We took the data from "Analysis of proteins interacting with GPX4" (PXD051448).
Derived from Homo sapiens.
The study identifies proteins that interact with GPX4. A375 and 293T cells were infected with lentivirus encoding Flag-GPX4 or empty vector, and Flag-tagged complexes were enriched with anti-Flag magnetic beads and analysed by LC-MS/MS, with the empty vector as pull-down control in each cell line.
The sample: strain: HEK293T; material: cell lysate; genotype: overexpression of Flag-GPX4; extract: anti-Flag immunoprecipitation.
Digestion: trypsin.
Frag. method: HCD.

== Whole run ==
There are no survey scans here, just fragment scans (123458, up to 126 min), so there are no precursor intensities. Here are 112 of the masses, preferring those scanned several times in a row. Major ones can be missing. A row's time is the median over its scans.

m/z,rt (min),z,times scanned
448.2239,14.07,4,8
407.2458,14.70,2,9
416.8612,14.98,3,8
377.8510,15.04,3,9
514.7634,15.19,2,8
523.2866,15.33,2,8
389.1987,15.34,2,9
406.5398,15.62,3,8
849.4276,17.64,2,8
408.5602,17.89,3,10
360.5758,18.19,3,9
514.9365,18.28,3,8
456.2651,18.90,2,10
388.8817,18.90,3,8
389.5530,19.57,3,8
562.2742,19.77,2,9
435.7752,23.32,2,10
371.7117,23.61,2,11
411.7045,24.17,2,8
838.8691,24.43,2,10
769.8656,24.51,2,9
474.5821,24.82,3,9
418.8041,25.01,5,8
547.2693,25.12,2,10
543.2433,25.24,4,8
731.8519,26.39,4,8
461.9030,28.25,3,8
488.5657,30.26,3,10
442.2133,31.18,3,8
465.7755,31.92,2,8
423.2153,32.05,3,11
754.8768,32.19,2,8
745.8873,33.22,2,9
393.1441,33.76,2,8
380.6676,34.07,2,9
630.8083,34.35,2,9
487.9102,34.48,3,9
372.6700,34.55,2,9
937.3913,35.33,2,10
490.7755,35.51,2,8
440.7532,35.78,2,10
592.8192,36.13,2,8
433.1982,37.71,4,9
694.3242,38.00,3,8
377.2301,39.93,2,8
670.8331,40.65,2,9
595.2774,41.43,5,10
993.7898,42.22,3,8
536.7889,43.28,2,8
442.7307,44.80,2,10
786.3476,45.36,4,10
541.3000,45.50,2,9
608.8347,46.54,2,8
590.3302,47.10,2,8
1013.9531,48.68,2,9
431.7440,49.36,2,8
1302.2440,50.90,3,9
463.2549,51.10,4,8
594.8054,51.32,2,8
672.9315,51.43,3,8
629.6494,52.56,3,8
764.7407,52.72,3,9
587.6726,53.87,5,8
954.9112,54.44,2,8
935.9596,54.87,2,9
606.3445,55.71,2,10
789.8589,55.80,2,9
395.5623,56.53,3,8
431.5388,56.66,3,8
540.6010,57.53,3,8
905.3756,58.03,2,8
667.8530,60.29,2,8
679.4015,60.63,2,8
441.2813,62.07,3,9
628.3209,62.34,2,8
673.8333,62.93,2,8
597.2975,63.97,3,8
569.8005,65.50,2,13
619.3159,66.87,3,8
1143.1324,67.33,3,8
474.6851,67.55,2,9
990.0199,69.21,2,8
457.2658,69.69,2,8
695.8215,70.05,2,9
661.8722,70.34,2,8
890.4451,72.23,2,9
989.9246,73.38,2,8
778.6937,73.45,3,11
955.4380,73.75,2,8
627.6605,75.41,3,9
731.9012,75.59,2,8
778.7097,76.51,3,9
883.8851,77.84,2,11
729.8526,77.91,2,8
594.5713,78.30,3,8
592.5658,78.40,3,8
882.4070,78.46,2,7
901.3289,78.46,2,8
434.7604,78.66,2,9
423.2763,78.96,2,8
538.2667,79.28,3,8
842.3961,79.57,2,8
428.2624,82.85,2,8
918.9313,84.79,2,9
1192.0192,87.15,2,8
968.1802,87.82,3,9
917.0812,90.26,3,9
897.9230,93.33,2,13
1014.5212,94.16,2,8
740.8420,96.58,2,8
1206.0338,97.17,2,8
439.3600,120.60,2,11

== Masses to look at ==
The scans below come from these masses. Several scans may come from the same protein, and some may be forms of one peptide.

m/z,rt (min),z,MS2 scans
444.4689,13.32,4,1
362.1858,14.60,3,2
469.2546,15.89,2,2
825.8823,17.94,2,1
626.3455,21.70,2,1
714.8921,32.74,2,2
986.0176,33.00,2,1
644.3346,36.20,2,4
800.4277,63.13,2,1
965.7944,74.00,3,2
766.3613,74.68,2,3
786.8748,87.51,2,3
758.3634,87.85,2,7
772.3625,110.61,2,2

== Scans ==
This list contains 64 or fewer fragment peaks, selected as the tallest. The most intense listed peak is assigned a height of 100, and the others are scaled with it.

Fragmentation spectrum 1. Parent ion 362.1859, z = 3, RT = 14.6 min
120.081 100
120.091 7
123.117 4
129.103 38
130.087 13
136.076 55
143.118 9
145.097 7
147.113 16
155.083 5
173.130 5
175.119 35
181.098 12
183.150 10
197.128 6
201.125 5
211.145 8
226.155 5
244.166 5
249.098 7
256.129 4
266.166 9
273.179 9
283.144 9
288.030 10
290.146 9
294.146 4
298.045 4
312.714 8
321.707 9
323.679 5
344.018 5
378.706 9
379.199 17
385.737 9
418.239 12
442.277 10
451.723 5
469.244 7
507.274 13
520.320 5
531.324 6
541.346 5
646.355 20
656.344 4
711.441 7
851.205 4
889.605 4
Identified fragments: 175.12 (y(1) +R); 290.15 (y(2) +D); 418.24 (y(3) +K); 531.32 (y(4) +L); 266.17 (y(4)(2+)); 646.36 (y(5) +D); 323.68 (y(5)(2+)); 469.24 (y(7)(2+) +YQ); 378.71 (y(6)-18(2+)); 379.20 (y(6)-17(2+)); 283.14 (a(2)); 120.08 (immonium F); 136.08 (immonium Y)
Putative IDs:
#1 FYQDLKDR: 0.99

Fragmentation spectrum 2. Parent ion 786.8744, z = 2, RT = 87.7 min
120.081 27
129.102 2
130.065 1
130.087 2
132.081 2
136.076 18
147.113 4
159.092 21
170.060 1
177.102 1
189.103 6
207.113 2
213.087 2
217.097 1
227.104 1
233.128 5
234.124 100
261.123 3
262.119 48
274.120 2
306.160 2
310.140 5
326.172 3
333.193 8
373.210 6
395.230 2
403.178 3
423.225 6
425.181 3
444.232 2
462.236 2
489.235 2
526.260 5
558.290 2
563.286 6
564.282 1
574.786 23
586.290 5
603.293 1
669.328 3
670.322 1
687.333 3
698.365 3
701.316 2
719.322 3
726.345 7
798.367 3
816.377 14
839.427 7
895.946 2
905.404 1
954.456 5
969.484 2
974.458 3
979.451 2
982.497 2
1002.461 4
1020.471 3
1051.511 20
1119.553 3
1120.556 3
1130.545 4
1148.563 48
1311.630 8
Identified fragments: 147.11 (y(1) +K); 333.19 (y(2) +W); 462.24 (y(3) +E); 563.29 (y(4) +T); 726.35 (y(5) +Y); 839.43 (y(6) +I); 954.46 (y(7) +D); 1051.51 (y(8) +P); 526.26 (y(8)(2+)); 1148.56 (y(9) +P); 574.79 (y(9)(2+)); 1311.63 (y(10) +Y); 262.12 (b(2) +[+57.0215]-GF); 425.18 (b(3) +Y); 129.10 (y(1)-18); 130.09 (y(1)-17); 1130.55 (y(9)-18); 234.12 (a(2)); 213.09 (internal-PD); 233.13 (internal-YP-28); 261.12 (internal-YP); 310.14 (internal-PPD); 326.17 (internal-PDI); 423.23 (internal-PPDI); 489.24 (internal-PDIY); 586.29 (internal-PPDIY); 687.33 (internal-PPDIYT); 719.32 (internal-PDIYTE); 120.08 (immonium F); 136.08 (immonium Y); 159.09 (immonium W)
Putative IDs:
#1 [+57.0215]-GFYPPDIYTEWK: 0.70

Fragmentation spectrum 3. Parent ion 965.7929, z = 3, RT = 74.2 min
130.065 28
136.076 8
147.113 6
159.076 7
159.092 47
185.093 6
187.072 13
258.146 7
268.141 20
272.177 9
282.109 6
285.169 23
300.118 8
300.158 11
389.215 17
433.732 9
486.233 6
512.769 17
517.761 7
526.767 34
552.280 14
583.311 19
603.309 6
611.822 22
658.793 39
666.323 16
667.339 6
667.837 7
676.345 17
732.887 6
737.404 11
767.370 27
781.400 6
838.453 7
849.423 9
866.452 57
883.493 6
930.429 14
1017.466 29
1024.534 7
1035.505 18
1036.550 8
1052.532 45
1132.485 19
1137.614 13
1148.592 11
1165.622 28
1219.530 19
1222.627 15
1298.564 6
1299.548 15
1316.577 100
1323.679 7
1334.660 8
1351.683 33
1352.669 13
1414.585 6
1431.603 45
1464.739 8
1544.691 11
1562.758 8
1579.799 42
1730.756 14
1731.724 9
Identified fragments: 147.11 (y(1) +K); 300.12 (y(2) +E[+23.9581]); 1431.60 (y(12)); 1544.69 (y(13) +I); 1730.76 (y(15) +GE); 285.17 (b(2) +QR); 737.40 (b(7)); 866.45 (b(8) +E); 433.73 (b(8)(2+)); 1052.53 (b(9) +W); 526.77 (b(9)(2+)); 1165.62 (b(10) +I); 583.31 (b(10)(2+)); 1222.63 (b(11) +G); 611.82 (b(11)(2+)); 1351.68 (b(12) +E); 676.35 (b(12)(2+)); 1464.74 (b(13) +I); 732.89 (b(13)(2+)); 1299.55 (y(11)-18); 268.14 (b(2)-17); 849.42 (b(8)-17); 1035.51 (b(9)-17); 517.76 (b(9)-18(2+)); 1148.59 (b(10)-17); 603.31 (b(11)-17(2+)); 1334.66 (b(12)-17); 667.34 (b(12)-18(2+)); 667.84 (b(12)-17(2+)); 781.40 (b(14)-17(2+)); 838.45 (a(8)); 1024.53 (a(9)); 1323.68 (a(12)); 159.08 (internal-GE-28); 187.07 (internal-GE); 300.16 (internal-GLE); 486.23 (internal-GLEW); 136.08 (immonium Y); 159.09 (immonium W)
Putative IDs:
#1 QRPGQGLEWIGEINPNDGRSNYNEK plus an aluminium ion in place of three protons (+23.958 Da), site not determined: 0.40

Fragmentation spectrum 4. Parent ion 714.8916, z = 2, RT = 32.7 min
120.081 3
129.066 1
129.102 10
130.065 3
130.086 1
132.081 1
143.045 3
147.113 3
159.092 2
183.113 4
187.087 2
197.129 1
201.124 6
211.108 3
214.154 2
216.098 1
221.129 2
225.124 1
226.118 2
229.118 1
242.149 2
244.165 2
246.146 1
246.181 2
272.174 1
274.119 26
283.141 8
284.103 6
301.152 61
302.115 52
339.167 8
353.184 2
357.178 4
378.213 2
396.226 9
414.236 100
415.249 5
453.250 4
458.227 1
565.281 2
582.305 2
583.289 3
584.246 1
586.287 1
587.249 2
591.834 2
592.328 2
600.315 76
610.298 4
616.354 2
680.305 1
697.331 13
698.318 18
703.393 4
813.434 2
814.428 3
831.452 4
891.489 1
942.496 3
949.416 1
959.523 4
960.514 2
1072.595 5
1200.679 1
Identified fragments: 147.11 (y(1) +K); 246.18 (y(2) +V); 703.39 (y(7)); 831.45 (y(8) +Q); 959.52 (y(9) +Q); 1072.60 (y(10) +L); 1200.68 (y(11) +Q); 229.12 (b(2) +EV); 357.18 (b(3) +Q); 129.10 (y(1)-18); 130.09 (y(1)-17); 813.43 (y(8)-18); 814.43 (y(8)-17); 942.50 (y(9)-17); 591.83 (y(11)-18(2+)); 592.33 (y(11)-17(2+)); 211.11 (b(2)-18); 339.17 (b(3)-18); 201.12 (a(2))
Putative IDs:
#1 EVQLQQSGAELVK: 0.90

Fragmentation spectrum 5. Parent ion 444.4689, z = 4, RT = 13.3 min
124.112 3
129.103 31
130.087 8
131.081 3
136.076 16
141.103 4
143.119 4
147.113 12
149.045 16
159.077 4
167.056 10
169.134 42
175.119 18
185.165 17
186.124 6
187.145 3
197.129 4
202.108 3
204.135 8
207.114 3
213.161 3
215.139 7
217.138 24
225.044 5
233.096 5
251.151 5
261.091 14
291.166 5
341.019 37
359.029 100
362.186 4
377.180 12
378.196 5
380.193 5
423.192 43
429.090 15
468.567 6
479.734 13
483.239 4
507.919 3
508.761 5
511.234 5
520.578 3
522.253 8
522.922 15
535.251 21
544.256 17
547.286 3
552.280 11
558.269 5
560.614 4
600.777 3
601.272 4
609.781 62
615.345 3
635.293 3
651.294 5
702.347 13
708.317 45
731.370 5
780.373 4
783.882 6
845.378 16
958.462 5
Identified fragments: 147.11 (y(1) +K); 204.14 (y(2) +G); 291.17 (y(3) +S); 378.20 (y(4) +S); 522.25 (y(6) +GS); 651.29 (y(7) +E); 708.32 (y(8) +G); 845.38 (y(9) +H); 423.19 (y(9)(2+)); 958.46 (y(10) +L); 479.73 (y(10)(2+)); 544.26 (y(11)(2+) +E); 129.10 (y(1)-18); 130.09 (y(1)-17); 186.12 (y(2)-18); 535.25 (y(11)-18(2+)); 215.14 (a(2)); 380.19 (internal-ELH)
Putative IDs:
#1 ELGKLM[+15.9949]ELHGEGSSSGK: 0.90

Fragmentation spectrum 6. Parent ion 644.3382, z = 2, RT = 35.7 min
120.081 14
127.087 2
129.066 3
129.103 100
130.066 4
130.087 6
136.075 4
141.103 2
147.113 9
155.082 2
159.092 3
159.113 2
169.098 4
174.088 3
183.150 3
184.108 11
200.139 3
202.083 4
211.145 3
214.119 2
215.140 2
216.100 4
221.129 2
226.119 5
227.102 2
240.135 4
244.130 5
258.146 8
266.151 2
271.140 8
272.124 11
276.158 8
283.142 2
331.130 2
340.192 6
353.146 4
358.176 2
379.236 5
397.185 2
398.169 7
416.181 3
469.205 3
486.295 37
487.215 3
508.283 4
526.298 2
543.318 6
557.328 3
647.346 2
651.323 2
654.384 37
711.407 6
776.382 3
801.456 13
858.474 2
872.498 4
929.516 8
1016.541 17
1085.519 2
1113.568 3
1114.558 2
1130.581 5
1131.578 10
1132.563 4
Identified fragments: 801.46 (y(8)); 872.50 (y(9) +A); 929.52 (y(10) +G); 416.18 (b(5)); 487.22 (b(6) +A); 1113.57 (b(13)); 398.17 (b(5)-18); 469.21 (b(6)-18)
Putative IDs:
#1 ASEAGATAPKASAR: 0.65

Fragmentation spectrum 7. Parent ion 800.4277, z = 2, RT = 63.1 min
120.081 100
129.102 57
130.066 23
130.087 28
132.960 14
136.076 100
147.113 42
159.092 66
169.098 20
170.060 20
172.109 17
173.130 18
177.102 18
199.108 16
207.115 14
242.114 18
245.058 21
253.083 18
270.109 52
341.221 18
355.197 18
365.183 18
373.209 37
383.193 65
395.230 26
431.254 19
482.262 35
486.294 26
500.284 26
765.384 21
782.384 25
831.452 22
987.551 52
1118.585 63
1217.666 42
Identified fragments: 147.11 (y(1) +K); 431.25 (y(4) +GQV); 831.45 (y(8)); 987.55 (y(10) +GV); 1118.59 (y(11) +M); 1217.67 (y(12) +V); 270.11 (b(2) +D[+57.0215]P); 383.19 (b(3) +I); 482.26 (b(4) +V); 129.10 (y(1)-18); 130.09 (y(1)-17); 365.18 (b(3)-18); 242.11 (a(2)); 355.20 (a(3))
Putative IDs:
#1 D[+57.0215]PIVMGVTVEAGQVK: 0.45
#2 [+57.0215]-DPIVMGVTVEAGQVK: 0.25

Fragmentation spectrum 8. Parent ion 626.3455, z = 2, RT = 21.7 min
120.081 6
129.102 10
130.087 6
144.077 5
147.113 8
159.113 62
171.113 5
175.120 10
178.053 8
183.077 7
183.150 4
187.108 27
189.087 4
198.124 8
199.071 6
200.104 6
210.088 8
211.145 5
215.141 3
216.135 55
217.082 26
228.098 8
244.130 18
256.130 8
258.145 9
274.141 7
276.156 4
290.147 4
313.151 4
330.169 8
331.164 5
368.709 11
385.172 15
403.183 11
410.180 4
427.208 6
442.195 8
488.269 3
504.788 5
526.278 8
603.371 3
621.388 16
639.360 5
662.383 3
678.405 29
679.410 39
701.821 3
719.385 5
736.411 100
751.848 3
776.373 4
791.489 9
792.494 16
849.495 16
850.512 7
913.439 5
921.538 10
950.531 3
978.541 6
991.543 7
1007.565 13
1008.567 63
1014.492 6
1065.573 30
Identified fragments: 290.15 (y(2) +RD); 427.21 (y(3) +H); 526.28 (y(4) +V); 639.36 (y(5) +I); 736.41 (y(6) +P); 368.71 (y(6)(2+)); 849.50 (y(7) +L); 978.54 (y(8) +E); 1065.57 (y(9) +S); 187.11 (b(2) +SV); 274.14 (b(3) +S); 403.18 (b(4) +E); 410.18 (y(3)-17); 719.39 (y(6)-17); 256.13 (b(3)-18); 385.17 (b(4)-18); 159.11 (a(2)); 330.17 (internal-SEL); 603.37 (internal-PIVHR)
Putative IDs:
#1 SVSELPIVHRD: 0.90

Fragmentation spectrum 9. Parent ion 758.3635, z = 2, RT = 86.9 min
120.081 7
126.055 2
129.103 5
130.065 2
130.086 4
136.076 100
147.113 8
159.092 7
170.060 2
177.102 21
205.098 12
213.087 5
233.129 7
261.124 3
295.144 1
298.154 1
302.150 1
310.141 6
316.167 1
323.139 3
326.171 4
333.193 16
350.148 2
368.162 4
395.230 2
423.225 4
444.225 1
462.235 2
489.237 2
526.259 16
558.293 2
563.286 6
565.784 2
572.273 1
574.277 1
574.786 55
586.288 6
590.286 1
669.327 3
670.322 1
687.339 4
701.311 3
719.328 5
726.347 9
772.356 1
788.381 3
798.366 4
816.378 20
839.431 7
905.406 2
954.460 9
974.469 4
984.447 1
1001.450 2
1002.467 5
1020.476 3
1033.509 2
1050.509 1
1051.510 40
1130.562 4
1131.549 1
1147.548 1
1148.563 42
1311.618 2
Identified fragments: 147.11 (y(1) +K); 333.19 (y(2) +W); 462.24 (y(3) +E); 563.29 (y(4) +T); 726.35 (y(5) +Y); 839.43 (y(6) +I); 954.46 (y(7) +D); 1051.51 (y(8) +P); 526.26 (y(8)(2+)); 1148.56 (y(9) +P); 574.79 (y(9)(2+)); 1311.62 (y(10) +Y); 205.10 (b(2) +GF); 368.16 (b(3) +Y); 129.10 (y(1)-18); 130.09 (y(1)-17); 316.17 (y(2)-17); 444.23 (y(3)-18); 1033.51 (y(8)-18); 1130.56 (y(9)-18); 565.78 (y(9)-18(2+)); 350.15 (b(3)-18); 177.10 (a(2)); 213.09 (internal-PD); 233.13 (internal-YP-28); 261.12 (internal-YP); 310.14 (internal-PPD); 326.17 (internal-PDI); 423.23 (internal-PPDI); 489.24 (internal-PDIY); 586.29 (internal-PPDIY); 590.29 (internal-PDIYT); 687.34 (internal-PPDIYT); 719.33 (internal-PDIYTE); 120.08 (immonium F); 136.08 (immonium Y); 159.09 (immonium W)
Putative IDs:
#1 GFYPPDIYTEWK: 0.99

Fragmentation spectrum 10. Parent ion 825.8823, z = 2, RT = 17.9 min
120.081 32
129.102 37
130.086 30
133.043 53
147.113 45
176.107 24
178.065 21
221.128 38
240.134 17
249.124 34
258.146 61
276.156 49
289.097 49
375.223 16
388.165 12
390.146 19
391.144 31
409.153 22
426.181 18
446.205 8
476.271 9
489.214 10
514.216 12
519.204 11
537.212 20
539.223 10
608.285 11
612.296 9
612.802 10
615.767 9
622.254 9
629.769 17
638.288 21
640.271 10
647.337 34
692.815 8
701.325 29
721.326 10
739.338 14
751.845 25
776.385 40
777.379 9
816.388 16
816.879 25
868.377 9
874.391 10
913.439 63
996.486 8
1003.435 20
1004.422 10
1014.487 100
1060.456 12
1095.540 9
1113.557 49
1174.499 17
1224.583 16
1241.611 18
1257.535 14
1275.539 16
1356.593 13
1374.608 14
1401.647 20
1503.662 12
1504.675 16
Identified fragments: 147.11 (y(1) +K); 276.16 (y(2) +E); 375.22 (y(3) +V); 476.27 (y(4) +T); 1503.66 (y(13)); 249.12 (b(2) +FT); 409.15 (b(3) +C[+57.0215]); 537.21 (b(4) +Q); 874.39 (b(7) +VTH); 1003.44 (b(8) +E); 1060.46 (b(9) +G); 129.10 (y(1)-18); 130.09 (y(1)-17); 258.15 (y(2)-18); 1224.58 (y(11)-18); 612.80 (y(11)-18(2+)); 692.82 (y(12)-18(2+)); 391.14 (b(3)-18); 519.20 (b(4)-18); 629.77 (b(11)-18(2+)); 221.13 (a(2)); 816.88 (precursor-18(2+)); 388.17 (internal-C[+57.0215]QV); 390.15 (internal-TC[+57.0215]Q); 489.21 (internal-TC[+57.0215]QV); 120.08 (immonium F); 133.04 (immonium C(cam)); 1504.68 (y(13) M+1)
Putative IDs:
#1 FTC[+57.0215]QVTHEGDTVEK: 0.90

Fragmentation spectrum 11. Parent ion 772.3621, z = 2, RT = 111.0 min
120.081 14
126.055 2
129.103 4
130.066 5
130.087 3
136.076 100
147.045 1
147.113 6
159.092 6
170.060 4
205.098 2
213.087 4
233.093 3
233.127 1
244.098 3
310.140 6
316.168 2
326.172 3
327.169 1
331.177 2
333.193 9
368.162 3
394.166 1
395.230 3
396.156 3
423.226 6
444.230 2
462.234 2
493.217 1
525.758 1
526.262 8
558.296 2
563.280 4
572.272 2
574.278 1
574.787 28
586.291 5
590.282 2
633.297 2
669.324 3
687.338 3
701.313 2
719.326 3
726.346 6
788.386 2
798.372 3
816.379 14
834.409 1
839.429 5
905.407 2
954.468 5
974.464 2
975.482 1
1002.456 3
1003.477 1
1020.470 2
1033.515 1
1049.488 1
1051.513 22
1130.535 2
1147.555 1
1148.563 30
Compared with scan 9, the neutral mass is about 28.00 Da heavier. Recurring here: that scan's y(4), y(5), y(6), y(7), y(8), y(8)(2+), y(9) and y(9)(2+). Moved by the same mass: scan 9's b(2) to 233.09, b(3) to 396.16.
Identified fragments: 147.11 (y(1) +K); 333.19 (y(2) +W); 462.23 (y(3) +E); 563.28 (y(4) +T); 726.35 (y(5) +Y); 839.43 (y(6) +I); 954.47 (y(7) +D); 1051.51 (y(8) +P); 526.26 (y(8)(2+)); 1148.56 (y(9) +P); 574.79 (y(9)(2+)); 233.09 (b(2) +[+27.9949]-GF); 396.16 (b(3) +Y); 493.22 (b(4) +P); 129.10 (y(1)-18); 130.09 (y(1)-17); 316.17 (y(2)-17); 444.23 (y(3)-18); 1033.52 (y(8)-18); 205.10 (a(2)); 368.16 (a(3)); 213.09 (internal-PD); 310.14 (internal-PPD); 326.17 (internal-PDI); 423.23 (internal-PPDI); 586.29 (internal-PPDIY); 590.28 (internal-PDIYT); 687.34 (internal-PPDIYT); 719.33 (internal-PDIYTE); 120.08 (immonium F); 136.08 (immonium Y); 159.09 (immonium W)
Putative IDs:
#1 [+27.9949]-GFYPPDIYTEWK: 0.85

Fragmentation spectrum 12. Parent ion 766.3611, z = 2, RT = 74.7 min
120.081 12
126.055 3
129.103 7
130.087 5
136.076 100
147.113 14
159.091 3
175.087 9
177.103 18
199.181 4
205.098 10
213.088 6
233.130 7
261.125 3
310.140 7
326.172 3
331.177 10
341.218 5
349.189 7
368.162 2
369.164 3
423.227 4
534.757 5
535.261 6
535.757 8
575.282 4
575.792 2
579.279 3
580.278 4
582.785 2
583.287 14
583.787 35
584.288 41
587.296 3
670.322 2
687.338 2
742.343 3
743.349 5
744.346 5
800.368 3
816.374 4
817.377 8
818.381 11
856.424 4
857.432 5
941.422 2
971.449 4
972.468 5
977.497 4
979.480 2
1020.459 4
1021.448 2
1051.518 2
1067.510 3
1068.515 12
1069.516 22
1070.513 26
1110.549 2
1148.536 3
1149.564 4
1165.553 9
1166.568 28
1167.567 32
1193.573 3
Relative to scan 9, the neutral mass is about 16.00 Da heavier. Recurring here: that scan's b(2), b(3) and y(1). Moved by the same mass, divided by the ion's charge: scan 9's y(2) to 349.19, y(4) to 579.28, y(5) to 742.34, y(8) to 1067.51, y(9)(2+) to 582.79.
Identified fragments: 147.11 (y(1) +K); 349.19 (y(2) +W[+15.9949]); 579.28 (y(4) +TE); 742.34 (y(5) +Y); 1067.51 (y(8) +PDI); 582.79 (y(9)(2+) +P); 205.10 (b(2) +GF); 368.16 (b(3) +Y); 129.10 (y(1)-18); 130.09 (y(1)-17); 331.18 (y(2)-18); 177.10 (a(2)); 310.14 (internal-PPD); 326.17 (internal-PDI); 423.23 (internal-PPDI); 687.34 (internal-PPDIYT); 120.08 (immonium F); 136.08 (immonium Y); 159.09 (immonium W)
Putative IDs:
#1 GFYPPDIYTEW[+15.9949]K: 0.75

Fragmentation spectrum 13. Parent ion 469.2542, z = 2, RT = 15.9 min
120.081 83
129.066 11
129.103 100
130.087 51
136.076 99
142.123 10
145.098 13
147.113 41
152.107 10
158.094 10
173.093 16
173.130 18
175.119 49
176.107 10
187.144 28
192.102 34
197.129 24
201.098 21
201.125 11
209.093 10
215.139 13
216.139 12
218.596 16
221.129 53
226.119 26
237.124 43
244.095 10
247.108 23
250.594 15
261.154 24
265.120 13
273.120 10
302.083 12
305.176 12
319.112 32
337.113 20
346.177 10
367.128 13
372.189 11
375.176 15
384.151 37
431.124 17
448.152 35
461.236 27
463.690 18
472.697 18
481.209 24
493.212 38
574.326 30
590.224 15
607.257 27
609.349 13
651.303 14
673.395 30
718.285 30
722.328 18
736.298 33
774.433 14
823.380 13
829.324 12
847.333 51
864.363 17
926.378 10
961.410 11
Identified fragments: 147.11 (y(1) +K); 261.15 (y(2) +N); 461.24 (y(4) +AE); 574.33 (y(5) +L); 673.40 (y(6) +V); 774.43 (y(7) +T); 265.12 (b(2) +YT); 129.10 (y(1)-18); 130.09 (y(1)-17); 372.19 (y(3)-18); 247.11 (b(2)-18); 346.18 (b(3)-18); 237.12 (a(2)); 136.08 (immonium Y)
Putative IDs:
#1 YTVLAENK: 0.99

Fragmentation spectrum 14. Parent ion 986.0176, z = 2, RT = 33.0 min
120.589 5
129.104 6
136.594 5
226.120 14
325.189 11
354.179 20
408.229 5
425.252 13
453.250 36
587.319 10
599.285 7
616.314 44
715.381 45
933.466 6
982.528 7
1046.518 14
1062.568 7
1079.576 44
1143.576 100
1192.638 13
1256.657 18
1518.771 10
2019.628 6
Identified fragments: 1046.52 (y(9)); 1143.58 (y(10) +P); 1256.66 (y(11) +L); 1518.77 (y(13) +YV); 226.12 (b(2) +[+57.0215]-AP); 354.18 (b(3) +Q); 453.25 (b(4) +V); 616.31 (b(5) +Y); 715.38 (b(6) +V); 129.10 (y(1)-18); 982.53 (y(9)-64); 1079.58 (y(10)-64); 599.29 (b(5)-17); 425.25 (a(4)); 325.19 (internal-PQV); 587.32 (internal-PQVYV)
Putative IDs:
#1 [+57.0215]-APQVYVLPPPAEEM[+15.9949]TKK: 0.25
#2 [+57.0215]-APQVYVLPP[+15.9949]PAEEMTKK: 0.10

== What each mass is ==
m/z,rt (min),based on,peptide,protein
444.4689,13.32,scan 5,ELGKLM[+15.9949]ELHGEGSSSGK,RPS3A
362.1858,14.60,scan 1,FYQDLKDR,MANF
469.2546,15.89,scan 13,YTVLAENK,SFSWAP
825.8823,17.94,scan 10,FTC[+57.0215]QVTHEGDTVEK,-
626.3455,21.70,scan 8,SVSELPIVHRD,-
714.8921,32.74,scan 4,EVQLQQSGAELVK,-
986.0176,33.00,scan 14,[+57.0215]-APQVYVLPPPAEEM[+15.9949]TKK (only a guess),-
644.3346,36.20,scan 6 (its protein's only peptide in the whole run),ASEAGATAPKASAR (uncertain),"CGAS, if the peptide is right (rests on one peptide)"
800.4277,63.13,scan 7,D[+57.0215]PIVMGVTVEAGQVK (only a guess),"EIF5B, if the peptide is right"
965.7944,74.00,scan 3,QRPGQGLEWIGEINPNDGRSNYNEK + an aluminium ion in place of three protons (+23.958 Da) (site open) (only a guess),-
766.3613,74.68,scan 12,GFYPPDIYTEW[+15.9949]K (uncertain),-
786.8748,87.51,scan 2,[+57.0215]-GFYPPDIYTEWK (uncertain),-
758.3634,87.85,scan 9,GFYPPDIYTEWK,-
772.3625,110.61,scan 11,[+27.9949]-GFYPPDIYTEWK,-